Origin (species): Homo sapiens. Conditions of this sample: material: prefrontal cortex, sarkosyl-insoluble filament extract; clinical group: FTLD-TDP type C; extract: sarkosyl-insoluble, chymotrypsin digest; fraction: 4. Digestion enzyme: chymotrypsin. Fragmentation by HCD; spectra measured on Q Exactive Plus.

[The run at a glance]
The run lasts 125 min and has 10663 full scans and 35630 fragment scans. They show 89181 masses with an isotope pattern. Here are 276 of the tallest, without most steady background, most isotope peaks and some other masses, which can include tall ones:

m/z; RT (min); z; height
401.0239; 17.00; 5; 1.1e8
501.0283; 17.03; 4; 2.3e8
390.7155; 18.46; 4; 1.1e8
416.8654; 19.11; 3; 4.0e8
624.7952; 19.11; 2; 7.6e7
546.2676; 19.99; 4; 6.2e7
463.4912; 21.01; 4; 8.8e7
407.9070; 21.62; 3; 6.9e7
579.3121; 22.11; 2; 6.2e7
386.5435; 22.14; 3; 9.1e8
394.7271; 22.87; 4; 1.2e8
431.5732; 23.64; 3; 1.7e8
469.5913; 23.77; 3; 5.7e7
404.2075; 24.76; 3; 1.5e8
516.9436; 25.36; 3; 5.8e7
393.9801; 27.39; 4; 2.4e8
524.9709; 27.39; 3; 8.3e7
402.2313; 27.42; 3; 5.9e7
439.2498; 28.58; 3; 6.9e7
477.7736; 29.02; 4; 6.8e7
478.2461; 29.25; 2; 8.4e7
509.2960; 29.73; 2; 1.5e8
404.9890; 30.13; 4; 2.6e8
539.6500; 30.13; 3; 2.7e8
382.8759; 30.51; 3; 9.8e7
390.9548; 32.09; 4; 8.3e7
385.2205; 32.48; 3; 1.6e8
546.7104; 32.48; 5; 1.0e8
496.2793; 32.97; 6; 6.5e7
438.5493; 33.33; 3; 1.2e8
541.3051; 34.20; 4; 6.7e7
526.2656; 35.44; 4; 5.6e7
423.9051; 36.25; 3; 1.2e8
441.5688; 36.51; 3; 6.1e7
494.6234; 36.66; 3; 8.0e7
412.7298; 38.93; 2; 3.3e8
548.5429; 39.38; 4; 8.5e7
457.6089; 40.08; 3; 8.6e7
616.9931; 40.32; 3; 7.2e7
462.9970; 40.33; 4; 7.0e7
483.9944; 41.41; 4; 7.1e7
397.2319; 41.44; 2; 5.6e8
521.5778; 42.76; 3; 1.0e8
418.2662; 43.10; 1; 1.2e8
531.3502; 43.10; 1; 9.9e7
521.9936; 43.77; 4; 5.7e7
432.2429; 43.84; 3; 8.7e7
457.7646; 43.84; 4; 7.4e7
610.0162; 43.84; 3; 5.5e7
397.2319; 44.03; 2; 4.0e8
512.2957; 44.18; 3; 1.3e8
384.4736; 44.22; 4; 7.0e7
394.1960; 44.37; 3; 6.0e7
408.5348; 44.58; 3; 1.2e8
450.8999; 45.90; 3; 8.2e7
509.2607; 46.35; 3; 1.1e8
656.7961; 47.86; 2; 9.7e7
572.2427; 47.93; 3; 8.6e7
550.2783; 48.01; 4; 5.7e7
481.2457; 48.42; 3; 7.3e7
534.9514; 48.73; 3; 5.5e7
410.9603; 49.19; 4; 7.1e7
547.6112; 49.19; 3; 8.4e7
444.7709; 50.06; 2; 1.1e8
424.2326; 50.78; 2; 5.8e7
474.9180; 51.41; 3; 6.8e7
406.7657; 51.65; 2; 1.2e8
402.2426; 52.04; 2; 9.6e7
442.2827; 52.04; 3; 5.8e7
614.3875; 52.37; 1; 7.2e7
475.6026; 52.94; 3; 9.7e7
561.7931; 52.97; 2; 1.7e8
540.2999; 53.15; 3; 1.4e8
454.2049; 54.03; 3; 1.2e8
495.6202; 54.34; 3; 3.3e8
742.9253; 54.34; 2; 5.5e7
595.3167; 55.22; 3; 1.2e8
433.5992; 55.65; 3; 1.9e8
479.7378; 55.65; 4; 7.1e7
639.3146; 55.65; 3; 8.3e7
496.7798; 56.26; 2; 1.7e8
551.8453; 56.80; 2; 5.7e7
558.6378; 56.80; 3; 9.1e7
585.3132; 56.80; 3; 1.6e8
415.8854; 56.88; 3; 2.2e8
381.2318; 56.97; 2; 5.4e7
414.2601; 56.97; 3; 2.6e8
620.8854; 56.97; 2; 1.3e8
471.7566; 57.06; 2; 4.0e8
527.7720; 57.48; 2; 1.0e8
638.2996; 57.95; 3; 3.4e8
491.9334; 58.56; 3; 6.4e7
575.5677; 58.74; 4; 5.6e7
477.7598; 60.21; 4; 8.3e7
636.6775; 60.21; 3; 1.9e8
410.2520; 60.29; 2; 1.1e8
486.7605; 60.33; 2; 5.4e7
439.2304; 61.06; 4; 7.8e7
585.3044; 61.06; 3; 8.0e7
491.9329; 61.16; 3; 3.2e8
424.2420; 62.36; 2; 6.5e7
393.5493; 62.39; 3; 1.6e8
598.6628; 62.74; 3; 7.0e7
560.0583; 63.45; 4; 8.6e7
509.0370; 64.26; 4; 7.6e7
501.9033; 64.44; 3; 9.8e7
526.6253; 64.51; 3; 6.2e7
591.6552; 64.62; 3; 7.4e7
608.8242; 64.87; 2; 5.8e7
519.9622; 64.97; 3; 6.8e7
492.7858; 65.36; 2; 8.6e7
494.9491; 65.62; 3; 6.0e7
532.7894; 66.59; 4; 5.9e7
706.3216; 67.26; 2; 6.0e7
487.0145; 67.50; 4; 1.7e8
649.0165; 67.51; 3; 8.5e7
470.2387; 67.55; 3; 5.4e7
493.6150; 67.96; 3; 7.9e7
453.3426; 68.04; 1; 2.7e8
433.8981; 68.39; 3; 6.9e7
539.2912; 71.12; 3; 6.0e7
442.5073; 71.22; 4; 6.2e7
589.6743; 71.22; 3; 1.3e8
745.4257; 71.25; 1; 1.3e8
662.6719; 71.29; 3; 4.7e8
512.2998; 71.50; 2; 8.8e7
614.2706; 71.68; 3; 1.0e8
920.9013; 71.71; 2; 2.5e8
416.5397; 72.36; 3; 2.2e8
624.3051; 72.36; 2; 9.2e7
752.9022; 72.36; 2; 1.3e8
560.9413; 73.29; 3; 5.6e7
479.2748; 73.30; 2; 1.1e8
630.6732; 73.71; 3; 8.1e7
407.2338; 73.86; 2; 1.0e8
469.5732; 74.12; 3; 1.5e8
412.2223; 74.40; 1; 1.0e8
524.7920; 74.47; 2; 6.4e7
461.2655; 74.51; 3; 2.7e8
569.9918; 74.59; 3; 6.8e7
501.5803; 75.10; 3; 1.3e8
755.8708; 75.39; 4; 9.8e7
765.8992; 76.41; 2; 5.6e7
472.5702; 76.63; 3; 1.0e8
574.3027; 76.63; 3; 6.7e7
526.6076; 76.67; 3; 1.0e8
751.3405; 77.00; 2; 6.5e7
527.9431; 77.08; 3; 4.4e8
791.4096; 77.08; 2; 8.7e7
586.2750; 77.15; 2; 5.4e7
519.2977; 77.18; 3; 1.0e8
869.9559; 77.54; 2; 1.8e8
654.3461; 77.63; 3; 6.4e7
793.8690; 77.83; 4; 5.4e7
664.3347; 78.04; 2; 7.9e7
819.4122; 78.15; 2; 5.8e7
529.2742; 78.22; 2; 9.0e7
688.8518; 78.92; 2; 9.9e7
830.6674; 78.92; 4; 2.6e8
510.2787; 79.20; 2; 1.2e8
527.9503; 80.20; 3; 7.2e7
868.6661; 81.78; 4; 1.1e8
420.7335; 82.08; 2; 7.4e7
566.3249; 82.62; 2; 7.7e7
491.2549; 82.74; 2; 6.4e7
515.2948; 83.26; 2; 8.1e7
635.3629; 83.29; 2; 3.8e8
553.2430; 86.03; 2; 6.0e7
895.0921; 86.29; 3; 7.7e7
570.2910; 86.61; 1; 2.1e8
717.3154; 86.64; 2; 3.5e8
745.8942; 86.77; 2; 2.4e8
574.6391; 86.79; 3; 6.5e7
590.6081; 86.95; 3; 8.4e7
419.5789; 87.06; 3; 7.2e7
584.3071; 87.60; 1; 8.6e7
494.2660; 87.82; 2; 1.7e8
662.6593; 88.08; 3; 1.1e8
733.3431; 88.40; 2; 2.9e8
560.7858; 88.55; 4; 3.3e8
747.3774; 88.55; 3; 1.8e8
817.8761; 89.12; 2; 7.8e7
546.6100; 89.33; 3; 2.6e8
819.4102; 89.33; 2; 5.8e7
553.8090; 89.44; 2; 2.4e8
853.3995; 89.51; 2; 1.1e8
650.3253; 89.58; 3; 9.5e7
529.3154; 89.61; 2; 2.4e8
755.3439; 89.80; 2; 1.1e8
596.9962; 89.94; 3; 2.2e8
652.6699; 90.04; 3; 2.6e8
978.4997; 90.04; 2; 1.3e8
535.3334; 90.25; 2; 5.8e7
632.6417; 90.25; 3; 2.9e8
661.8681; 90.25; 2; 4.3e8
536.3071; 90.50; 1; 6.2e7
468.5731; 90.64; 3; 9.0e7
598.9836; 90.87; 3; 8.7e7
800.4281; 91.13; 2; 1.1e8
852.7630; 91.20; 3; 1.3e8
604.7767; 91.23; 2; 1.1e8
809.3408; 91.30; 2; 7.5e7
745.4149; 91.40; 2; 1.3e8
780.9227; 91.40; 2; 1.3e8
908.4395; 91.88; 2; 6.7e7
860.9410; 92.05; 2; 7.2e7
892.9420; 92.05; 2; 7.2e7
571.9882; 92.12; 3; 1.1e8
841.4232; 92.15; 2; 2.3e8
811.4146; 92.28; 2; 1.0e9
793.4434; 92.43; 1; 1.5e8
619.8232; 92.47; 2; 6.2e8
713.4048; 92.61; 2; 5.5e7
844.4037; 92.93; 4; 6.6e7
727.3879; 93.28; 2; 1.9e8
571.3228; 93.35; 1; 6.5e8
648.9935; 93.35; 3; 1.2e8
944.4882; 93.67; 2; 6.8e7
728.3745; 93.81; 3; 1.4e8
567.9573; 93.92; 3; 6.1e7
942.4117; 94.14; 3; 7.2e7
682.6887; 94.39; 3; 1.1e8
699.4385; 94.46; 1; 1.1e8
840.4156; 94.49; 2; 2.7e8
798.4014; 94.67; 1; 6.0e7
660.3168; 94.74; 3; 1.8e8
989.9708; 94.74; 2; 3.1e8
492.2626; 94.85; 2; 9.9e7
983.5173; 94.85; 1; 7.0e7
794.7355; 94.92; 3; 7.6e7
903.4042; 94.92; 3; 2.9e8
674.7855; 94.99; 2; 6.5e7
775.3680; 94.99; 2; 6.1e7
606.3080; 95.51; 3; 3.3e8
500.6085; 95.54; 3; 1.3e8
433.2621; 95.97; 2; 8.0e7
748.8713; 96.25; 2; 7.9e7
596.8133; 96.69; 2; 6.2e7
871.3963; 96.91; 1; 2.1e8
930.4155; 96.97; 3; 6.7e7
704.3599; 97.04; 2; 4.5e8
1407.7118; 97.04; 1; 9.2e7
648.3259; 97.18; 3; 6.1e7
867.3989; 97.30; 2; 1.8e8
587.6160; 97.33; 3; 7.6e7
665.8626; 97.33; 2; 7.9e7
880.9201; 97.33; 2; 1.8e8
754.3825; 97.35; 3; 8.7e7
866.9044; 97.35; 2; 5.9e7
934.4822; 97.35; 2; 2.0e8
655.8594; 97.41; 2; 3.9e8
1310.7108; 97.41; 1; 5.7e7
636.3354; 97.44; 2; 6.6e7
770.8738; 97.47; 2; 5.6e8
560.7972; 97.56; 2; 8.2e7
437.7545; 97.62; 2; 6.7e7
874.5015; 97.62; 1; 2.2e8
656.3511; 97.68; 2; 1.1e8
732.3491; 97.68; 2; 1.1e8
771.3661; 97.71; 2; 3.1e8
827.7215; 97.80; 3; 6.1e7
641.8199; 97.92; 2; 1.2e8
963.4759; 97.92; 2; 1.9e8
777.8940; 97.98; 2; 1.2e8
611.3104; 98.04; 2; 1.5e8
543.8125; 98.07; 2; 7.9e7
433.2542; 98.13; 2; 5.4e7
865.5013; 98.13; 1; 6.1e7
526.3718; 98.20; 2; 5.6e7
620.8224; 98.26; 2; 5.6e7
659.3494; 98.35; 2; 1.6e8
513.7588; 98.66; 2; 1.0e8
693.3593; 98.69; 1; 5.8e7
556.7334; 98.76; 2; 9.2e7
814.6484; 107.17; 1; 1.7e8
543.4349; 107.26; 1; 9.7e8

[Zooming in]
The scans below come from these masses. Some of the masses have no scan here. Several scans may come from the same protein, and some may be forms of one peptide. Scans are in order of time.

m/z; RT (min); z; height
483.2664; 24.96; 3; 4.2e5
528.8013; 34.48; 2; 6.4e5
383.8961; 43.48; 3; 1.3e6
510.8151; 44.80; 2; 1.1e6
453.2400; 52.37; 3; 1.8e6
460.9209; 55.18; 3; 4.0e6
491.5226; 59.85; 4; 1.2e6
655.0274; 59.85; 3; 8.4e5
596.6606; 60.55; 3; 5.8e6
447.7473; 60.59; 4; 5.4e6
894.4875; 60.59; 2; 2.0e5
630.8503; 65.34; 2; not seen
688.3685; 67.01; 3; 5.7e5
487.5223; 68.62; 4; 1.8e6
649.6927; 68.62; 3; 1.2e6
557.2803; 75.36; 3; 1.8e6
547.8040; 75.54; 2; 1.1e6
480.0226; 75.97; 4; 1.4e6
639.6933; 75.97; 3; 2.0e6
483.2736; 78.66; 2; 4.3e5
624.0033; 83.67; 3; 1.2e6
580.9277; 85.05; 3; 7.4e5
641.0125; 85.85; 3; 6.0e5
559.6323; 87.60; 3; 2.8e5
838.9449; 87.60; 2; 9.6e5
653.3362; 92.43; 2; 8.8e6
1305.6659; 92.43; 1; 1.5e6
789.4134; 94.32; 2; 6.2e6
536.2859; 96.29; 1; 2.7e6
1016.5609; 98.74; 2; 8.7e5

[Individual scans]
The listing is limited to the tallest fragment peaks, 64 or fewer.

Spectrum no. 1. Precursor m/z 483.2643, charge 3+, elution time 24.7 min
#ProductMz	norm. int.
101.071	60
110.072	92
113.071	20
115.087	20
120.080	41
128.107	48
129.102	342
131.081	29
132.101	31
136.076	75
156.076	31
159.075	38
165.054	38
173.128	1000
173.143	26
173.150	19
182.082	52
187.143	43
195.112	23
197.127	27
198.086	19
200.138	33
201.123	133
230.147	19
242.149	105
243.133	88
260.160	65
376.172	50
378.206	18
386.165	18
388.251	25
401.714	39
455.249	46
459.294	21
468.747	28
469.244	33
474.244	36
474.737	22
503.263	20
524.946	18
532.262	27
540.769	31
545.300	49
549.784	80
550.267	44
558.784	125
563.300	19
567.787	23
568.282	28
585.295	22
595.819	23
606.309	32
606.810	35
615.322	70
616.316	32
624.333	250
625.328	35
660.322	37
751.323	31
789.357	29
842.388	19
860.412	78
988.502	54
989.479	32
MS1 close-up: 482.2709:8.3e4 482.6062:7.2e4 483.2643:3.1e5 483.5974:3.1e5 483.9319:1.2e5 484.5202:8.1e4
Sequences that fit: {"SIGTGSTKQEAKQL": 0.99}
Peak labels: [(173.128, "a2"), (624.333, "y12++"), (201.123, "b2"), (242.149, "y2-H2O"), (243.133, "y2-NH3"), (615.322, "y12-H2O++"), (260.160, "y2"), (101.071, "imm(Q)"), (545.300, "y10++"), (159.075, "internal GT"), (200.138, "internal AK"), (989.479, "b10"), (132.101, "y1"), (131.081, "internal GT-CO"), (388.251, "y3"), (595.819, "y11++"), (459.294, "y4"), (230.147, "y4++")]

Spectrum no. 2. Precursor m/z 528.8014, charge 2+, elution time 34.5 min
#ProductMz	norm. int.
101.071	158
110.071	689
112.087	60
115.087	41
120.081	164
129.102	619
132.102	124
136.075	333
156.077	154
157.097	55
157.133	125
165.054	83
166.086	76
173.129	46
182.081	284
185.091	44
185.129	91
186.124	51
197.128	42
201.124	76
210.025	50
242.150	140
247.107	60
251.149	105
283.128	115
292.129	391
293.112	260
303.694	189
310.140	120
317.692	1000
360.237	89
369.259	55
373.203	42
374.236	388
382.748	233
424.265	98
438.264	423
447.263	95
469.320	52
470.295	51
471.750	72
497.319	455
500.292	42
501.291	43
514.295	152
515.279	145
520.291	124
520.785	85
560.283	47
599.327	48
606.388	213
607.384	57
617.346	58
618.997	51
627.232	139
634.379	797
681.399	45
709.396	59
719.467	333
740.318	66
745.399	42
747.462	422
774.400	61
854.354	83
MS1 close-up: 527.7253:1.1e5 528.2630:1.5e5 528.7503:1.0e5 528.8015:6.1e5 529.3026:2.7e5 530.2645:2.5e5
Sequences that fit: {"RIVQHLQY": 0.90, "AVRLGHIQY": 0.05}
Peak labels (top candidate): [(317.692, "b5++"), (634.379, "b5"), (110.071, "imm(H)"), (497.319, "b4"), (438.264, "b7++"), (747.462, "b6"), (292.129, "y2-H2O"), (374.236, "b6++"), (719.467, "a6"), (136.075, "imm(Y)"), (182.081, "y1"), (293.112, "y2-NH3"), (101.071, "imm(Q)"), (242.150, "internal LQ"), (520.291, "prec-NH3++"), (310.140, "y2"), (251.149, "internal HL"), (112.087, "imm(R-NH3)"), (617.346, "b5-NH3"), (369.259, "b3"), (560.283, "y4")]

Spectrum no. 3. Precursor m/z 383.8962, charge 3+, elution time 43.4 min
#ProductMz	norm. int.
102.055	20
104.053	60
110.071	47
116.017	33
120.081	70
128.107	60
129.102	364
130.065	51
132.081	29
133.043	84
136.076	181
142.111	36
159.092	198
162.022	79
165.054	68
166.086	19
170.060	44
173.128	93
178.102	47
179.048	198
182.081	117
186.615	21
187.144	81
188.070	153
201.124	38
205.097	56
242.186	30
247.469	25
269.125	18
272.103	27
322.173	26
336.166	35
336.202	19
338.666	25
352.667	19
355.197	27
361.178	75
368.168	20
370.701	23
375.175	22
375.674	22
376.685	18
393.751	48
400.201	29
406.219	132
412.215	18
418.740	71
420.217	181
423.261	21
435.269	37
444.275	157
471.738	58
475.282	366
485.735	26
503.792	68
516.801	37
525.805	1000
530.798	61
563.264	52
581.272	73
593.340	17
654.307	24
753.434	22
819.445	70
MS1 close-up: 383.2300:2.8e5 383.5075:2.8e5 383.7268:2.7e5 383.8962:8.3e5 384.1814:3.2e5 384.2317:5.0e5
Sequences that fit: {"VTISRGRVVY": 0.98}
Peak labels: [(525.805, "y9++"), (475.282, "y8++"), (136.076, "imm(Y)"), (182.081, "y1"), (173.128, "a2"), (418.740, "y7++"), (819.445, "y7-NH3"), (201.124, "b2"), (435.269, "b8++"), (516.801, "y9-H2O++"), (753.434, "b7-NH3"), (593.340, "y5")]

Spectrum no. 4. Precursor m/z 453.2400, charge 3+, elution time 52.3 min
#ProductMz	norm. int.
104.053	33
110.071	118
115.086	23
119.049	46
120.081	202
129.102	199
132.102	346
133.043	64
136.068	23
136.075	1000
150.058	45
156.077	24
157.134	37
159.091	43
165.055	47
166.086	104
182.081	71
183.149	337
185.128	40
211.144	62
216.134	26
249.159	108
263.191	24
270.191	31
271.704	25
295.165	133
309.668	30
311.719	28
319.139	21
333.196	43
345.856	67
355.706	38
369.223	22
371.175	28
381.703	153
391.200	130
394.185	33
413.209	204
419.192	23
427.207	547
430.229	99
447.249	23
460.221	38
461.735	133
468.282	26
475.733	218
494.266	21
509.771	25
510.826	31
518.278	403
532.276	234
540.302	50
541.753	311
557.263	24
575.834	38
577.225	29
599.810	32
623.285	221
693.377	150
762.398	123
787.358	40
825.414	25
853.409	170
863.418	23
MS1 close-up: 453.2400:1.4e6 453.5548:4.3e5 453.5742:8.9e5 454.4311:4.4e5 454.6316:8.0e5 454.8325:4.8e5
Sequences that fit: {"IANRTHC[+57.0215]PIYL": 0.99}
Peak labels: [(136.075, "imm(Y)"), (427.207, "b7++"), (132.102, "y1"), (183.149, "internal PI-CO"), (532.276, "b9++"), (475.733, "b8++"), (853.409, "b7"), (693.377, "b6"), (295.165, "y2"), (110.071, "imm(H)"), (133.043, "imm(C(cam))"), (211.144, "internal PI"), (185.128, "b2"), (157.134, "a2"), (371.175, "internal C[+57.0215]PI"), (825.414, "a7")]

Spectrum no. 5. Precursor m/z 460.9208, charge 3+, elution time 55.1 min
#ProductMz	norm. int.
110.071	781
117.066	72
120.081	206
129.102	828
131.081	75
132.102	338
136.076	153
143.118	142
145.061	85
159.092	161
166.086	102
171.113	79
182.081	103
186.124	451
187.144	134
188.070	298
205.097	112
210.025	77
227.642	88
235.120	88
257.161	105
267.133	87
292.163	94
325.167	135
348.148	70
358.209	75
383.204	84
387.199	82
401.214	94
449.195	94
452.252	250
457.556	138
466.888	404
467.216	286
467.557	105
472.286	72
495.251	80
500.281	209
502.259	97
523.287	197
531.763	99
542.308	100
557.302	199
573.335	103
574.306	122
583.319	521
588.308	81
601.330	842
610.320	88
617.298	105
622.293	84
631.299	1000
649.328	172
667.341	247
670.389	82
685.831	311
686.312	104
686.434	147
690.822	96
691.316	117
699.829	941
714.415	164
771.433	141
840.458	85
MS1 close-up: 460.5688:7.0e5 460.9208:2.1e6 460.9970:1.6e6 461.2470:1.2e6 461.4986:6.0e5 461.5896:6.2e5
Sequences that fit: {"ERTITIGSAGKTF": 0.75, "ERTLTIGSAGKTF": 0.25}
Peak labels (top candidate): [(601.330, "b5"), (583.319, "b5-H2O"), (452.252, "y4"), (667.341, "y7"), (500.281, "b4"), (120.081, "imm(F)"), (523.287, "y5"), (649.328, "y7-H2O"), (714.415, "b6"), (771.433, "b7"), (325.167, "y7-H2O++"), (257.161, "internal AGK"), (573.335, "a5"), (166.086, "y1"), (292.163, "b5-H2O++"), (610.320, "y6"), (267.133, "y2"), (840.458, "b8-H2O"), (387.199, "b3"), (358.209, "internal AGKT"), (472.286, "a4")]

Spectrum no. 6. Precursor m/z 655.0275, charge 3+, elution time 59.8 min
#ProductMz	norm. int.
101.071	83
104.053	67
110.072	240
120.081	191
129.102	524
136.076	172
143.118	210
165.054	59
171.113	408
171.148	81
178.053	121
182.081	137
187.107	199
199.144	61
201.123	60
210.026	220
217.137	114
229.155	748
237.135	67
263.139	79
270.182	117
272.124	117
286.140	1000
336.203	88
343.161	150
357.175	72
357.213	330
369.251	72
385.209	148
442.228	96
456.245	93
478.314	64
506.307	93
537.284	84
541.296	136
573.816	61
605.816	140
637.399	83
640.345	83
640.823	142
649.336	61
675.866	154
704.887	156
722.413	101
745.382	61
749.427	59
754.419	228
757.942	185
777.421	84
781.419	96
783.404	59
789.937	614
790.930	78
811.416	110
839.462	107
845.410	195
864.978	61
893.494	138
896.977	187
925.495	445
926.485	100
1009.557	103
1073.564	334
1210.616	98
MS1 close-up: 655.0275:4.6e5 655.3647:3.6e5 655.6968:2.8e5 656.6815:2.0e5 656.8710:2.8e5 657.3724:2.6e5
Sequences that fit: {"LGDVAVVVHPGKKEM[+15.9949]GTPL": 0.98}
Peak labels: [(286.140, "b3"), (229.155, "y2"), (789.937, "y15++"), (925.495, "y18++"), (171.113, "b2"), (1073.564, "y10"), (357.213, "a4"), (110.072, "imm(H)"), (754.419, "y14++"), (143.118, "a2"), (896.977, "y17++"), (757.942, "y15-CH4SO++"), (704.887, "y13++"), (343.161, "internal GDVA"), (385.209, "b4"), (605.816, "y11++"), (893.494, "y18-CH4SO++"), (270.182, "internal VAV"), (272.124, "internal GDV"), (1210.616, "y11"), (781.419, "y15-NH3++"), (456.245, "b5"), (336.203, "internal VVH"), (537.284, "y10++"), (171.148, "internal VV-CO"), (369.251, "internal VAVV"), (237.135, "internal VH"), (104.053, "imm(M)"), (573.816, "y11-CH4SO++"), (199.144, "internal VV")]

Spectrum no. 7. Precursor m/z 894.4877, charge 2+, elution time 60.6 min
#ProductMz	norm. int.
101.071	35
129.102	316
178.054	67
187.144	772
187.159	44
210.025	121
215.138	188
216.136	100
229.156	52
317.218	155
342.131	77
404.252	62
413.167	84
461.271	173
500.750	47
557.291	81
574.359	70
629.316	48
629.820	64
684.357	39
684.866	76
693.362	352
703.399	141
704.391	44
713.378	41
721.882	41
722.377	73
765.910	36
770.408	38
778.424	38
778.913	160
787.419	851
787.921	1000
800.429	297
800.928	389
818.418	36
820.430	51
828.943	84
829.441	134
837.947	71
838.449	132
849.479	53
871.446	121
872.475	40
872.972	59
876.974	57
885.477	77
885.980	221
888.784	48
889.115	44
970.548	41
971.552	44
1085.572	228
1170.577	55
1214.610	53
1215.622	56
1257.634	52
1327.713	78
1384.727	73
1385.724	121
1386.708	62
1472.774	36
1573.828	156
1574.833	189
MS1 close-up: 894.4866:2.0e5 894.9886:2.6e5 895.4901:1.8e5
Sequences that fit: {"TIPTC[+57.0215]RKLDELGSKGL": 0.99}
Peak labels: [(787.921, "y14++ 13C"), (787.419, "y14++"), (187.144, "a2"), (800.928, "b14++ 13C"), (800.429, "b14++"), (1085.572, "b9"), (885.980, "prec-NH3++"), (1574.833, "y14 13C"), (215.138, "b2"), (461.271, "y5"), (778.913, "y14-NH3++"), (1573.828, "y14"), (317.218, "y3"), (703.399, "y7"), (829.441, "b15++ 13C"), (1385.724, "b12 13C"), (828.943, "b15++"), (1327.713, "b11"), (885.477, "prec-H2O++"), (1384.727, "b12"), (574.359, "y6"), (404.252, "y4"), (1215.622, "b10 13C"), (1214.610, "b10"), (820.430, "b15-NH3++"), (971.552, "b8 13C"), (970.548, "b8"), (684.357, "b12-NH3++"), (778.424, "y14-H2O++"), (818.418, "y8")]

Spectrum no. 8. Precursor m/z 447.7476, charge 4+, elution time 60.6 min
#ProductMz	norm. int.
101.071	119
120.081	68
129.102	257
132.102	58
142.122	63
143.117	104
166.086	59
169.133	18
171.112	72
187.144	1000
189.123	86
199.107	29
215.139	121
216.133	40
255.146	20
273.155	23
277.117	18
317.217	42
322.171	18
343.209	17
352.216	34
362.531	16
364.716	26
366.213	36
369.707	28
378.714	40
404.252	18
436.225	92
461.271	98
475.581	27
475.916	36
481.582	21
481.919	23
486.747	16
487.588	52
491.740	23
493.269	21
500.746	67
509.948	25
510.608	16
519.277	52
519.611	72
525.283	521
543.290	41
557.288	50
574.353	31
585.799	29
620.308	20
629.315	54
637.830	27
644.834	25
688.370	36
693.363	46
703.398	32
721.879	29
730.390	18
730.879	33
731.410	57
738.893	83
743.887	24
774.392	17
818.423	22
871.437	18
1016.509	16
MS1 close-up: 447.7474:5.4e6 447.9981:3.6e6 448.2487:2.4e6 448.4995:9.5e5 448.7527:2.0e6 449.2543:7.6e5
The same neutral mass as scan 7, at another charge and at about the same time. The peaks in common include scan 7's b2, y3, y4, y5, y6, y7 and y8.
Sequences that fit: {"TIPTC[+57.0215]RKLDELGSKGL": 0.99}
Peak labels: [(187.144, "a2"), (525.283, "y14+++"), (215.139, "b2"), (461.271, "y5"), (189.123, "y2"), (738.893, "y13++"), (171.112, "y2-H2O"), (132.102, "y1"), (317.217, "y3"), (543.290, "b9++"), (216.133, "internal SK"), (688.370, "y12++"), (703.398, "y7"), (574.353, "y6"), (199.107, "internal PT"), (273.155, "internal GSK"), (818.423, "y8"), (255.146, "internal GSK-H2O"), (404.252, "y4"), (362.531, "b9+++")]

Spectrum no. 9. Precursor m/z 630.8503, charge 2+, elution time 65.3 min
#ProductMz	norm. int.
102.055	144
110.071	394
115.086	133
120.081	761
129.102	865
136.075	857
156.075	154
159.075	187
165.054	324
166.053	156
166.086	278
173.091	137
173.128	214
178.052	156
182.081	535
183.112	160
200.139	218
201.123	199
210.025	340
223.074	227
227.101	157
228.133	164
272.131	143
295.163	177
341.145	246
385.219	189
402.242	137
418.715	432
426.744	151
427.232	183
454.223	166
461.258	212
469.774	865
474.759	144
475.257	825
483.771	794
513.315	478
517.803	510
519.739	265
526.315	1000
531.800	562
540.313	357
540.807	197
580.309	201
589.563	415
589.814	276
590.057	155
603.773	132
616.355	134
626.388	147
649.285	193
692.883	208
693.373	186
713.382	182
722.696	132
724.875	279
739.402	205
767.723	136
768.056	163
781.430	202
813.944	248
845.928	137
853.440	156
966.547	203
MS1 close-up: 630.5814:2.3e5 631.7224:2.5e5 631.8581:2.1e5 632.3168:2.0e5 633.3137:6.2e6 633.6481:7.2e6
Sequences that fit: {"RDLKPENILY": 0.65, "RDLKPENLLY": 0.30}
Peak labels (top candidate): [(136.075, "imm(Y)"), (475.257, "b8-NH3++"), (483.771, "b8++"), (531.800, "b9-NH3++"), (182.081, "y1"), (513.315, "b4"), (418.715, "b7-NH3++"), (540.313, "b9++"), (341.145, "internal PEN"), (739.402, "b6"), (966.547, "b8"), (385.219, "b3"), (427.232, "b7++"), (295.163, "y2"), (853.440, "b7"), (102.055, "imm(E)"), (474.759, "b8-H2O++"), (272.131, "b2")]

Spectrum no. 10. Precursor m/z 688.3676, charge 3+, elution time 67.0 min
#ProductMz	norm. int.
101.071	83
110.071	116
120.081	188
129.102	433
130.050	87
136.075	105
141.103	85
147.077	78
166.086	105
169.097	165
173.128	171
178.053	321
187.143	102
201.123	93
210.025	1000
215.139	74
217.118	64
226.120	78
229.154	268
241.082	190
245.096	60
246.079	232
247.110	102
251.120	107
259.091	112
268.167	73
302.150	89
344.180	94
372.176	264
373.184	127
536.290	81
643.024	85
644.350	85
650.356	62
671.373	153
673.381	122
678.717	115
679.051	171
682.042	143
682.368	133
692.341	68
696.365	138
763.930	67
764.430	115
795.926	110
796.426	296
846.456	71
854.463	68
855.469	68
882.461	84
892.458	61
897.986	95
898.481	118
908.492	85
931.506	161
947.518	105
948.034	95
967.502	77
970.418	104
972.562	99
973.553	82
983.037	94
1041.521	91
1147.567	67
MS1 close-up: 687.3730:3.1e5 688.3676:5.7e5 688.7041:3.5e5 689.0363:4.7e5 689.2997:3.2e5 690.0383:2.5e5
Sequences that fit: {"KAVGSLDPSADLSSQRGKVF isolated at M+1": 0.90}
Peak labels: [(120.081, "imm(F)"), (671.373, "b7"), (682.042, "prec-H2O+++"), (696.365, "y13++"), (682.368, "prec-NH3+++"), (166.086, "y1"), (1041.521, "b11"), (141.103, "b3-H2O++"), (908.492, "y8"), (882.461, "y17++"), (101.071, "imm(Q)"), (967.502, "y19++"), (855.469, "b9")]

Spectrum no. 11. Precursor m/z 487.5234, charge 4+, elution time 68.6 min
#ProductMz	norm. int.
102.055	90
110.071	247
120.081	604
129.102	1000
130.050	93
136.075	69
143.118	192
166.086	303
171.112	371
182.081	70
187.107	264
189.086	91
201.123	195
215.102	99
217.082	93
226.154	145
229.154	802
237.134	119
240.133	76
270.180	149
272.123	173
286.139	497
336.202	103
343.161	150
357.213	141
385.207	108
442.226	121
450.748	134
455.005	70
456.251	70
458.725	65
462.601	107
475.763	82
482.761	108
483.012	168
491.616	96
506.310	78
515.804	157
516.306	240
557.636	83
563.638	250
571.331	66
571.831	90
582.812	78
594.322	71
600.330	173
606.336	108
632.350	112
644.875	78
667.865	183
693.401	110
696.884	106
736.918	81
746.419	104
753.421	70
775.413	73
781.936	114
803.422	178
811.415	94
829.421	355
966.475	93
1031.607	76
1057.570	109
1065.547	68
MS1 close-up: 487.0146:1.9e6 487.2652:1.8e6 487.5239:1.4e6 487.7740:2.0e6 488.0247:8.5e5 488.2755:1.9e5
Compared with scan 6, this peptide measures about 16.00 Da lighter. Recurring here: scan 6's b2, b3, b4 and y2. Shifted by that mass, divided by the ion's charge: scan 6's y10 to 1057.570, y13++ to 696.884, y14++ to 746.419, y15++ to 781.936.
Sequences that fit: {"LGDVAVVVHPGKKEMGTPL": 0.90}
Peak labels: [(229.154, "y2"), (286.139, "b3"), (171.112, "b2"), (110.071, "imm(H)"), (143.118, "a2"), (272.123, "internal GDV"), (343.161, "internal GDVA"), (270.180, "internal VAV"), (357.213, "a4"), (781.936, "y15++"), (1057.570, "y10"), (385.207, "b4"), (696.884, "y13++"), (746.419, "y14++"), (336.202, "internal VVH"), (102.055, "imm(E)")]

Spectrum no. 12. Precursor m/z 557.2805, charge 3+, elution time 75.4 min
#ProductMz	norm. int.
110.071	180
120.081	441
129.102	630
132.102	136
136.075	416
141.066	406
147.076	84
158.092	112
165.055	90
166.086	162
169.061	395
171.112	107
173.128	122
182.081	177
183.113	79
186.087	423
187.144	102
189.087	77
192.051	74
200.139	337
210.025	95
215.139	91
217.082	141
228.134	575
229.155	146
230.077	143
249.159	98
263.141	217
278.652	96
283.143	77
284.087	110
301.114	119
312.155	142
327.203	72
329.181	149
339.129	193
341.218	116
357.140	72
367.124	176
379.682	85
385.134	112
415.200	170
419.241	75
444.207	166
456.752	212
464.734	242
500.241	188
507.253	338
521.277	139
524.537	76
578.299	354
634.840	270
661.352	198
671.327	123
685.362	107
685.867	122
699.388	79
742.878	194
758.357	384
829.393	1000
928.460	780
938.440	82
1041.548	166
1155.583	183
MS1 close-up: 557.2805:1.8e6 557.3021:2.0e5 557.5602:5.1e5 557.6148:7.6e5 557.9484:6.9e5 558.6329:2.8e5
Sequences that fit: {"ANDTLNIVASDHRPF": 0.99}
Peak labels: [(829.393, "y7"), (928.460, "y8"), (228.134, "internal LN"), (120.081, "imm(F)"), (186.087, "b2"), (169.061, "b2-NH3"), (758.357, "y6"), (578.299, "y10++"), (200.139, "internal LN-CO"), (634.840, "y11++"), (464.734, "y8++"), (263.141, "y2"), (742.878, "y13++"), (1155.583, "y10"), (110.071, "imm(H)"), (415.200, "y7++"), (444.207, "internal NDTL"), (1041.548, "y9"), (166.086, "y1"), (329.181, "internal TLN"), (230.077, "internal ND"), (217.082, "internal DT"), (521.277, "y9++"), (671.327, "y5"), (685.867, "y12++ 13C"), (301.114, "b3"), (341.218, "internal LNI"), (385.134, "b4-NH3"), (158.092, "a2"), (284.087, "b3-NH3"), (685.362, "y12++"), (171.112, "internal VA"), (187.144, "internal TL-CO"), (278.652, "y4++"), (215.139, "internal TL"), (379.682, "y6++"), (189.087, "internal DT-CO"), (419.241, "y3"), (327.203, "internal NIV")]

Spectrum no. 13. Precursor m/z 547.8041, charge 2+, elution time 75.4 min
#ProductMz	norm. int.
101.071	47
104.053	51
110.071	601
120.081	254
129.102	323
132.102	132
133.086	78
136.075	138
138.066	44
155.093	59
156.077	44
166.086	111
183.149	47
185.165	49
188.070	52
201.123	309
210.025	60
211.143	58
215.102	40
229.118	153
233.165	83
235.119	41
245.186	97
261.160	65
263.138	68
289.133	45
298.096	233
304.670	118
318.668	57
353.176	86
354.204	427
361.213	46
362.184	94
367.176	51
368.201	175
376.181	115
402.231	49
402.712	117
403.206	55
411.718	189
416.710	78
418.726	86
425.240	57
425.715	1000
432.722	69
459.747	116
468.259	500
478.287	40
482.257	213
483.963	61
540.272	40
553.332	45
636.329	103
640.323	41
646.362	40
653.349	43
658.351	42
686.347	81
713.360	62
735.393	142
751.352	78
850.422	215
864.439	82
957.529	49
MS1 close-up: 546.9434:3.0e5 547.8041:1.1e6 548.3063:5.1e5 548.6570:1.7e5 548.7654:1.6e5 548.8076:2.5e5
Sequences that fit: {"HC[+57.0215]KPLVDIL": 0.99}
Peak labels: [(425.715, "b7++"), (110.071, "imm(H)"), (298.096, "b2"), (850.422, "b7"), (482.257, "b8++"), (368.201, "b6++"), (735.393, "b6"), (132.102, "y1"), (636.329, "b5"), (245.186, "y2"), (416.710, "b7-H2O++"), (318.668, "b5++"), (425.240, "internal PLVD"), (957.529, "y8")]

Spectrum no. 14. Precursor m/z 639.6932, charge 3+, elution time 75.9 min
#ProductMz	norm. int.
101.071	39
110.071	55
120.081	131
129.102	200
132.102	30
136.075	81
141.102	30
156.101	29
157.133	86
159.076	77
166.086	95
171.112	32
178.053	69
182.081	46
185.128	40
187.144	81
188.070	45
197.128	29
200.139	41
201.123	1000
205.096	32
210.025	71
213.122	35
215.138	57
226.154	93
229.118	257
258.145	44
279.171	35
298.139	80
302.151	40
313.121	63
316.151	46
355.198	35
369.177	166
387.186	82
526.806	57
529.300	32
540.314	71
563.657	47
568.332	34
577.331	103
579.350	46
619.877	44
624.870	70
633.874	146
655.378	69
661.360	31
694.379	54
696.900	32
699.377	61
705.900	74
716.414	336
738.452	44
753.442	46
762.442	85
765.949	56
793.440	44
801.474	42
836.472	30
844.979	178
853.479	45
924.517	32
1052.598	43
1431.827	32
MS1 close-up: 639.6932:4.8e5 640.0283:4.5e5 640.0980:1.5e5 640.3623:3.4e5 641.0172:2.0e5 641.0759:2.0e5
Sequences that fit: {"DISAVPKEGKVVDAKTIF": 0.99}
Peak labels: [(201.123, "a2"), (716.414, "y13++"), (229.118, "b2"), (844.979, "y16++"), (369.177, "b4-H2O"), (120.081, "imm(F)"), (166.086, "y1"), (226.154, "internal PK"), (387.186, "b4"), (187.144, "internal TI-CO"), (298.139, "b3-H2O"), (159.076, "internal SA"), (540.314, "internal PKEGK"), (215.138, "internal TI"), (765.949, "y14++"), (694.379, "y6"), (563.657, "y16+++"), (316.151, "b3"), (579.350, "y5"), (793.440, "y7"), (258.145, "internal KE"), (801.474, "y15++"), (200.139, "internal AK"), (279.171, "y2"), (355.198, "internal PKE"), (1431.827, "y13"), (171.112, "internal AV"), (661.360, "b13-NH3++"), (836.472, "y16-NH3++"), (197.128, "internal VP")]

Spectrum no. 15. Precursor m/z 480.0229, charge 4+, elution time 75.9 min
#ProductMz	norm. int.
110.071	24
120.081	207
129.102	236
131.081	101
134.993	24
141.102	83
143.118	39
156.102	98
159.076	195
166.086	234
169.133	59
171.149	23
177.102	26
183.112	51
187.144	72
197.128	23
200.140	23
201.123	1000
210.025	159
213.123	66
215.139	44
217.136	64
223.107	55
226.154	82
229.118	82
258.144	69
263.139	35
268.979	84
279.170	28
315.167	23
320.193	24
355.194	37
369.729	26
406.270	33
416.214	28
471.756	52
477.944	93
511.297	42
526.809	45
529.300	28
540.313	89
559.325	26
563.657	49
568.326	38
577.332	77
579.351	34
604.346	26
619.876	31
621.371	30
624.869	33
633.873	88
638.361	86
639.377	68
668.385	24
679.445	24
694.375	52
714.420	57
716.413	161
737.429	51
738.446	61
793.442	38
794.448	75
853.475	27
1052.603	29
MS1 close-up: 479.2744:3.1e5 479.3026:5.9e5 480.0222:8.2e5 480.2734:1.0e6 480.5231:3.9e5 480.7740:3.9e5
Same neutral mass as scan 14, at another charge and at about the same time. Recurring here: scan 14's b2, y1, y2, y5, y6, y7, y13++ and y16+++.
Sequences that fit: {"DISAVPKEGKVVDAKTIF": 0.90}
Peak labels: [(201.123, "a2"), (166.086, "y1"), (120.081, "imm(F)"), (716.413, "y13++"), (477.944, "y13+++"), (540.313, "internal PKEGK"), (229.118, "b2"), (258.144, "internal SAV"), (639.377, "internal PKEGKV"), (694.375, "y6"), (563.657, "y16+++"), (793.442, "y7"), (355.194, "internal PKE"), (579.351, "y5"), (279.170, "y2"), (416.214, "internal DAKT"), (315.167, "internal KEG")]

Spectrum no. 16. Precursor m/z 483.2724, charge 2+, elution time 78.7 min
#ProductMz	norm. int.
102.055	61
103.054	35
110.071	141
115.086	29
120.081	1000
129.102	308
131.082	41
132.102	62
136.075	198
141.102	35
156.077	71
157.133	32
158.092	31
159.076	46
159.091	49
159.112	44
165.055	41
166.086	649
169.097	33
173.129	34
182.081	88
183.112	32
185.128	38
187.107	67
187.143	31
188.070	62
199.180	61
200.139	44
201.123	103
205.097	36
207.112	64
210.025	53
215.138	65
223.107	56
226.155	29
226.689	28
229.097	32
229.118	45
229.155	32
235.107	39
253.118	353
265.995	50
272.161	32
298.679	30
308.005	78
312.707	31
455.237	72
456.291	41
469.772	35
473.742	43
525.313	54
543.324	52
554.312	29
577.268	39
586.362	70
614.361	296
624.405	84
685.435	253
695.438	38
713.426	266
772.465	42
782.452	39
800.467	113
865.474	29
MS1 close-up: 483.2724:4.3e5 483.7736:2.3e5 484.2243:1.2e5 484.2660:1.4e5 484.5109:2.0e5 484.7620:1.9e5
Sequences that fit: {"RSLVSAVSF": 0.95}
Peak labels: [(120.081, "imm(F)"), (166.086, "y1"), (253.118, "y2"), (614.361, "b6"), (713.426, "b7"), (685.435, "a7"), (800.467, "b8"), (201.123, "internal SL"), (586.362, "a6"), (187.107, "internal VS"), (525.313, "b5-H2O"), (543.324, "b5"), (159.076, "internal SA"), (159.112, "internal VS-CO"), (772.465, "a8"), (131.082, "internal SA-CO"), (456.291, "b4"), (782.452, "b8-H2O"), (235.107, "y2-H2O"), (173.129, "internal SL-CO"), (169.097, "internal VS-H2O"), (183.112, "internal SL-H2O"), (298.679, "b6-H2O++")]

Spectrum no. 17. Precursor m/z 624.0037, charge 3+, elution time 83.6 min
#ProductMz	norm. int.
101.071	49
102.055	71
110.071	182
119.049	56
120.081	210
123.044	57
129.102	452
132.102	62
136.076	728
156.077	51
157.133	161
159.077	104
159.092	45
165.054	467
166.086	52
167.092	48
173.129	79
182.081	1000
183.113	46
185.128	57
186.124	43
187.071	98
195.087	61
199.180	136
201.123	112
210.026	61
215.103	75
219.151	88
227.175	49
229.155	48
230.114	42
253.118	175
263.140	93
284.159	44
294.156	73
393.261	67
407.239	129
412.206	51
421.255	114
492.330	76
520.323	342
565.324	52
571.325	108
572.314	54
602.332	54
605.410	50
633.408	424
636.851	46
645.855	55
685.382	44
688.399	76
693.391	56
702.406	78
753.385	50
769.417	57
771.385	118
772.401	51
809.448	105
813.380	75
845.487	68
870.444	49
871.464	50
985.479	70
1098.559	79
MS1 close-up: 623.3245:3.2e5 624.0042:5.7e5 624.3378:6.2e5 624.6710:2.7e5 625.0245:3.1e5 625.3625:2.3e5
Sequences that fit: {"IIGHVLPDKETSLVDAY": 0.99}
Peak labels: [(182.081, "y1"), (136.076, "imm(Y)"), (633.408, "b6"), (520.323, "b5"), (110.071, "imm(H)"), (253.118, "y2"), (199.180, "a2"), (407.239, "internal IGHV"), (421.255, "b4"), (201.123, "internal SL"), (809.448, "b15++"), (159.077, "internal DA-CO"), (187.071, "internal DA"), (173.129, "internal SL-CO"), (492.330, "a5"), (215.103, "internal VD"), (294.156, "internal GHV"), (102.055, "imm(E)"), (845.487, "b8"), (393.261, "a4"), (195.087, "internal GH"), (693.391, "b13-H2O++"), (645.855, "b12++"), (605.410, "a6"), (870.444, "y16-NH3++"), (227.175, "b2"), (167.092, "internal GH-CO"), (636.851, "b12-H2O++"), (183.113, "internal SL-H2O")]

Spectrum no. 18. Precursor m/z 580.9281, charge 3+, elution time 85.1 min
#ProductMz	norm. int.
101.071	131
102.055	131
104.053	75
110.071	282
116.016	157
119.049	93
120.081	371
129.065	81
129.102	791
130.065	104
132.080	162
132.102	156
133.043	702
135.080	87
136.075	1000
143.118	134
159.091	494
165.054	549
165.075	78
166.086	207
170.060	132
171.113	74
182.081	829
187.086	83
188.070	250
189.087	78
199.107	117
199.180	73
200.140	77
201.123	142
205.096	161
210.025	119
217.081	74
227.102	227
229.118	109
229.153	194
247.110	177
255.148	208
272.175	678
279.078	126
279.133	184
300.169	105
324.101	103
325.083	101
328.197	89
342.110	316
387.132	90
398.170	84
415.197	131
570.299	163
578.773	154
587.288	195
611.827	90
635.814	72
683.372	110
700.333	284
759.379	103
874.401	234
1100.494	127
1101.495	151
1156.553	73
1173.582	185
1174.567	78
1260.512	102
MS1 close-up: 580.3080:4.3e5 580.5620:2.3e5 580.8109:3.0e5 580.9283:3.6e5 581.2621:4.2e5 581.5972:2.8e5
Sequences that fit: {"WIDIKRMDDPEC[+57.0215]Y": 0.98}
Peak labels: [(136.075, "imm(Y)"), (182.081, "y1"), (133.043, "imm(C(cam))"), (272.175, "a2"), (159.091, "imm(W)"), (342.110, "y2"), (700.333, "b11++"), (587.288, "b9++"), (1173.582, "b9"), (578.773, "b9-NH3++"), (102.055, "imm(E)"), (415.197, "b3"), (300.169, "b2"), (324.101, "y2-H2O"), (387.132, "internal PEC[+57.0215]"), (104.053, "imm(M)"), (1156.553, "b9-NH3"), (635.814, "b10++")]

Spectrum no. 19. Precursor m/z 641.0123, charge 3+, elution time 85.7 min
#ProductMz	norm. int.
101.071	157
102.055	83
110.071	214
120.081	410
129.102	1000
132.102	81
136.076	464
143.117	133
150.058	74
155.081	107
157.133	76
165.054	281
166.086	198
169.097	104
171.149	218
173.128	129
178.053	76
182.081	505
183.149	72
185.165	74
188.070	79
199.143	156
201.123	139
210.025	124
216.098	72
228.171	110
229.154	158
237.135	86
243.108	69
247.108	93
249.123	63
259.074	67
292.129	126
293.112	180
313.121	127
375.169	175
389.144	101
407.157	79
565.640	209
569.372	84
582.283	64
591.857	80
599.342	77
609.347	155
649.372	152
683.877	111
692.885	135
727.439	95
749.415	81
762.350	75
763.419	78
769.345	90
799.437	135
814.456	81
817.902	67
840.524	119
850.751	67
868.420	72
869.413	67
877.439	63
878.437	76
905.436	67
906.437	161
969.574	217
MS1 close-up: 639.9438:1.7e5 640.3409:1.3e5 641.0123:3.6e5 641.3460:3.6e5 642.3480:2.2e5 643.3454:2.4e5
Sequences that fit: {"VKEELSKIAAIDSLNQY": 0.99}
Peak labels: [(182.081, "y1"), (136.076, "imm(Y)"), (293.112, "y2-NH3"), (101.071, "imm(Q)"), (649.372, "b12++"), (692.885, "b13++"), (292.129, "y2-H2O"), (683.877, "b13-H2O++"), (228.171, "b2"), (102.055, "imm(E)"), (814.456, "b7"), (749.415, "b14++"), (591.857, "b11++"), (407.157, "y3-NH3"), (599.342, "b5"), (905.436, "y8-H2O")]

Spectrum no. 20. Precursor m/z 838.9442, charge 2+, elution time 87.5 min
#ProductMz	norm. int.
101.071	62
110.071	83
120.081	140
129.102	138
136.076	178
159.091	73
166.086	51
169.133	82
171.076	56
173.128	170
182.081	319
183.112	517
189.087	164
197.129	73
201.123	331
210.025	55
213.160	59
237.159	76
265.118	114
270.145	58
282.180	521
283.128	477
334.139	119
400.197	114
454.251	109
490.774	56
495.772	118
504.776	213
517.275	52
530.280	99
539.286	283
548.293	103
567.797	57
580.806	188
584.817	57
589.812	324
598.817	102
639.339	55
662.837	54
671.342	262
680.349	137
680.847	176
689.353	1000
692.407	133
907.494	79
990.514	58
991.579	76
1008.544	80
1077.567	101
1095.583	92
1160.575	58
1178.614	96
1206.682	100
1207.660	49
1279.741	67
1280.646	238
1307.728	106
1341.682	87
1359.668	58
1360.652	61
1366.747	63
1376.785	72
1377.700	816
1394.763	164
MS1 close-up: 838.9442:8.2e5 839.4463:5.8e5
Sequences that fit: {"VTVPPLRLDTNTSTY": 0.99}
Peak labels: [(689.353, "y12++"), (1377.700, "y12"), (282.180, "b3-H2O"), (183.112, "b2-H2O"), (283.128, "y2"), (201.123, "b2"), (182.081, "y1"), (1280.646, "y11"), (136.076, "imm(Y)"), (680.847, "y12-H2O++ 13C"), (173.128, "a2"), (189.087, "internal TS"), (1394.763, "b13"), (680.349, "y12-H2O++"), (692.407, "internal PPLRLD"), (265.118, "y2-H2O"), (1307.728, "b12"), (1206.682, "b11"), (169.133, "internal VP-CO"), (197.129, "internal VP"), (1279.741, "a12"), (171.076, "internal TS-H2O")]

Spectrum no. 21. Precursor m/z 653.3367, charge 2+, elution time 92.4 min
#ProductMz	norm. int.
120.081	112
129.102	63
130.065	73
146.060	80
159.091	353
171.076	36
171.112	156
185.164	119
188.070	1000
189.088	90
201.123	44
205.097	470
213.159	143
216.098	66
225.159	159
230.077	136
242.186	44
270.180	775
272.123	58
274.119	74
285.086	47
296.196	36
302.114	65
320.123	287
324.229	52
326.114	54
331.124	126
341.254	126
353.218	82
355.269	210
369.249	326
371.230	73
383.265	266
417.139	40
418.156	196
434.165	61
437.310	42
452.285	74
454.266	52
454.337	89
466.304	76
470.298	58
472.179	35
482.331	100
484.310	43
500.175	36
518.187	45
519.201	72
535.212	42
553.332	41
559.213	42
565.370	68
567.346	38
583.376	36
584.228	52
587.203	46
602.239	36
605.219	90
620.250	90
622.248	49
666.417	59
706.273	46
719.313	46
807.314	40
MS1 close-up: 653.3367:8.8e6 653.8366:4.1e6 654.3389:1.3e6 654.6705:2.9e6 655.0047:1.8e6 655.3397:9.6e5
Sequences that fit: {"IGVIVTTSTNDW": 0.99}
Peak labels: [(270.180, "b3"), (205.097, "y1"), (159.091, "imm(W)"), (369.249, "internal GVIV"), (320.123, "y2"), (383.265, "b4"), (355.269, "a4"), (418.156, "internal STND"), (171.112, "b2"), (213.159, "internal VI"), (230.077, "internal ND"), (331.124, "internal TND"), (185.164, "internal VI-CO"), (482.331, "b5"), (605.219, "y5-NH3"), (189.088, "internal TS"), (454.337, "a5"), (565.370, "b6-H2O"), (216.098, "internal TN"), (302.114, "y2-H2O"), (434.165, "y3"), (666.417, "b7-H2O"), (622.248, "y5"), (706.273, "y6-NH3"), (518.187, "y4-NH3"), (242.186, "a3"), (201.123, "internal VT"), (535.212, "y4"), (807.314, "y7-NH3"), (417.139, "y3-NH3"), (583.376, "b6"), (171.076, "internal TS-H2O")]

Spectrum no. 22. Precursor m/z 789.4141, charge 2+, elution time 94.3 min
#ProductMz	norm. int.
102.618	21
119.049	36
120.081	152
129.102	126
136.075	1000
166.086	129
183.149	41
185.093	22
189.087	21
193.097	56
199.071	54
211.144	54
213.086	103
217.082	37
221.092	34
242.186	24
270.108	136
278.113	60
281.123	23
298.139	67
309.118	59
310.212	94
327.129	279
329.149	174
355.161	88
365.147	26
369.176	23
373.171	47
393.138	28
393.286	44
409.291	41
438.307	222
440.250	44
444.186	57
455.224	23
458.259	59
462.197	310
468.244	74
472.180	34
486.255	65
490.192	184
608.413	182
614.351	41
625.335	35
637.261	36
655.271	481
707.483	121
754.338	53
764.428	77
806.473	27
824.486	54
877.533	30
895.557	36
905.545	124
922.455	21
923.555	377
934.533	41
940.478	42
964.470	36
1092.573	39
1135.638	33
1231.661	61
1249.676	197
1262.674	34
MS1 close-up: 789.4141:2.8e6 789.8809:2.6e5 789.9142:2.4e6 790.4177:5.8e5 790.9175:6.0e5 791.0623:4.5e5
Sequences that fit: {"ESVGLKPIVPDGGYF": 0.99}
Peak labels: [(136.075, "imm(Y)"), (655.271, "y6"), (923.555, "b9"), (327.129, "internal PDGG"), (438.307, "internal KPIV"), (1249.676, "b13"), (490.192, "internal PDGGY"), (329.149, "y2"), (120.081, "imm(F)"), (270.108, "internal PDG"), (166.086, "y1"), (905.545, "b9-H2O"), (213.086, "internal PD"), (310.212, "internal PIV"), (355.161, "b4-H2O"), (468.244, "b5-H2O"), (298.139, "b3-H2O"), (486.255, "b5"), (1231.661, "b13-H2O"), (278.113, "internal GGY"), (458.259, "a5"), (193.097, "internal GY-CO"), (199.071, "b2-H2O"), (824.486, "b8"), (211.144, "internal PI"), (754.338, "y7"), (373.171, "b4"), (614.351, "b6"), (183.149, "internal PI-CO"), (1092.573, "y10"), (217.082, "b2"), (964.470, "y9"), (637.261, "y6-H2O"), (895.557, "a9"), (625.335, "b13++"), (221.092, "internal GY"), (1262.674, "y12"), (1135.638, "b11"), (393.138, "internal DGGY"), (806.473, "b8-H2O"), (242.186, "internal LK"), (369.176, "internal VPDG"), (185.093, "internal PD-CO"), (189.087, "a2")]

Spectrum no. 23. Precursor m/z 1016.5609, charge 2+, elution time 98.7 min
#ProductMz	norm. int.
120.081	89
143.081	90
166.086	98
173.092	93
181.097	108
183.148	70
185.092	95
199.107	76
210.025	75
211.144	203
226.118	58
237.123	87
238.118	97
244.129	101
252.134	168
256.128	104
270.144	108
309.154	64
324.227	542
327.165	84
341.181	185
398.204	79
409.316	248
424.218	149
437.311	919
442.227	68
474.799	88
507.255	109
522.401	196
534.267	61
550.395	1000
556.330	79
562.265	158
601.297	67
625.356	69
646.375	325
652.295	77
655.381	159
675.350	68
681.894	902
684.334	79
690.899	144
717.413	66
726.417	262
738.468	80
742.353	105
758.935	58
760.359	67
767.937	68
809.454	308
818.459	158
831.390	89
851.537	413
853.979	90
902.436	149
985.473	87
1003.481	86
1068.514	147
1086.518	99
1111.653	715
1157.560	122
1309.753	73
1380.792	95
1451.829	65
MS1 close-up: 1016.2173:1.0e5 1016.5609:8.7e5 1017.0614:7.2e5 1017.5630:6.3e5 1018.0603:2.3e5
Sequences that fit: {"IPLIIPGFPYPTAATTAAAF": 0.95, "PILIIPGFPYPTAATTAAAF": 0.05}
Peak labels (top candidate): [(550.395, "b5"), (437.311, "b4"), (1111.653, "b10"), (324.227, "b3"), (851.537, "b8"), (409.316, "a4"), (211.144, "b2"), (522.401, "a5"), (341.181, "internal PTAA"), (252.134, "internal PTA-H2O"), (562.265, "internal PGFPY"), (270.144, "internal PTA"), (244.129, "internal TAA"), (166.086, "y1"), (1380.792, "b13"), (120.081, "imm(F)"), (237.123, "y2"), (1309.753, "b12"), (183.148, "a2"), (442.227, "internal PTAAT"), (601.297, "internal PYPTAA"), (1451.829, "b14"), (226.118, "internal TAA-H2O")]

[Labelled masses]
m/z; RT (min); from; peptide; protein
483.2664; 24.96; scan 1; SIGTGSTKQEAKQL; EIF2AK2
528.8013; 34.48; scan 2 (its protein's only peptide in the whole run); RIVQHLQY; PTPRT (rests on one peptide)
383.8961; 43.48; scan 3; VTISRGRVVY; DPYSL5
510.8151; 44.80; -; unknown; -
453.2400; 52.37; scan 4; IANRTHC[+57.0215]PIYL; DPYSL5
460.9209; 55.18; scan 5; ERTITIGSAGKTF (I or L uncertain); KYAT3 (or a close relative)
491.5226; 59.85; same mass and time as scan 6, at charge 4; LGDVAVVVHPGKKEM[+15.9949]GTPL; DPYSL5
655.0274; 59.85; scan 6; LGDVAVVVHPGKKEM[+15.9949]GTPL; DPYSL5
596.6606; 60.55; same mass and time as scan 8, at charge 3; TIPTC[+57.0215]RKLDELGSKGL; CLDN11
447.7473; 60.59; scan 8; TIPTC[+57.0215]RKLDELGSKGL; CLDN11
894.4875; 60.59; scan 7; TIPTC[+57.0215]RKLDELGSKGL; CLDN11
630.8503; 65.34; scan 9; RDLKPENILY (I or L uncertain); RPS6KA4 (or a close relative)
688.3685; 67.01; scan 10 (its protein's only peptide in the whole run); KAVGSLDPSADLSSQRGKVF isolated at M+1; PTPRT (rests on one peptide)
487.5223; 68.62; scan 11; LGDVAVVVHPGKKEMGTPL; DPYSL5
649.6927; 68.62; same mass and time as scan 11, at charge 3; LGDVAVVVHPGKKEMGTPL; DPYSL5
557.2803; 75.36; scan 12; ANDTLNIVASDHRPF; DPYSL5
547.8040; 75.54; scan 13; HC[+57.0215]KPLVDIL; CLDN11
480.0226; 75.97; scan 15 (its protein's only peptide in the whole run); DISAVPKEGKVVDAKTIF; RBBP4 (rests on one peptide)
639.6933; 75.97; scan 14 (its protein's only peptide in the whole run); DISAVPKEGKVVDAKTIF; RBBP4 (rests on one peptide)
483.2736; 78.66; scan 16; RSLVSAVSF; RPS6KA4
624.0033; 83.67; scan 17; IIGHVLPDKETSLVDAY; DPYSL5
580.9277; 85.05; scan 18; WIDIKRMDDPEC[+57.0215]Y; KYAT3
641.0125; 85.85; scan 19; VKEELSKIAAIDSLNQY; KYAT3
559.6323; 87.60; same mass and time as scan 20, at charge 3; VTVPPLRLDTNTSTY; DPYSL5
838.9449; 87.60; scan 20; VTVPPLRLDTNTSTY; DPYSL5
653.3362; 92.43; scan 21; IGVIVTTSTNDW; CLDN11
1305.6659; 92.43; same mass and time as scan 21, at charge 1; IGVIVTTSTNDW; CLDN11
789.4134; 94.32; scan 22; ESVGLKPIVPDGGYF; KYAT3
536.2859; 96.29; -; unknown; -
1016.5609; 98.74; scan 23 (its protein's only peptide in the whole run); IPLIIPGFPYPTAATTAAAF; RBFOX2 (or a close relative) (rests on one peptide)

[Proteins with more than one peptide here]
- Scans 2 and 10: 2 peptides of Receptor-type tyrosine-protein phosphatase T (PTPRT, O14522). These scans cover residues 524-543 and 1330-1337 of its 1441 residues.
- Scans 3, 4, 6, 11, 12, 17 and 20: 6 peptides of Dihydropyrimidinase-related protein 5 (DPYSL5, Q9BPU6). These scans cover residues 97-113, 235-245, 295-309, 315-329, 438-447 and 493-511 of its 564 residues.
- Scans 5, 18, 19 and 22: 4 peptides of Kynurenine--oxoglutarate transaminase 3 (KYAT3, Q6YP21). These scans cover residues 81-97, 270-282, 326-338 and 358-372 of its 454 residues. 1 of the peptides could also come from a close relative.
- Scans 7, 8, 13 and 21: 3 peptides of Claudin-11 (CLDN11, O75508). These scans cover residues 19-30, 37-52 and 64-72 of its 207 residues.
- Scans 9 and 16: 2 peptides of Ribosomal protein S6 kinase alpha-4 (RPS6KA4, O75676). These scans cover residues 511-519 and 529-538 of its 772 residues. 1 of the peptides could also come from a close relative.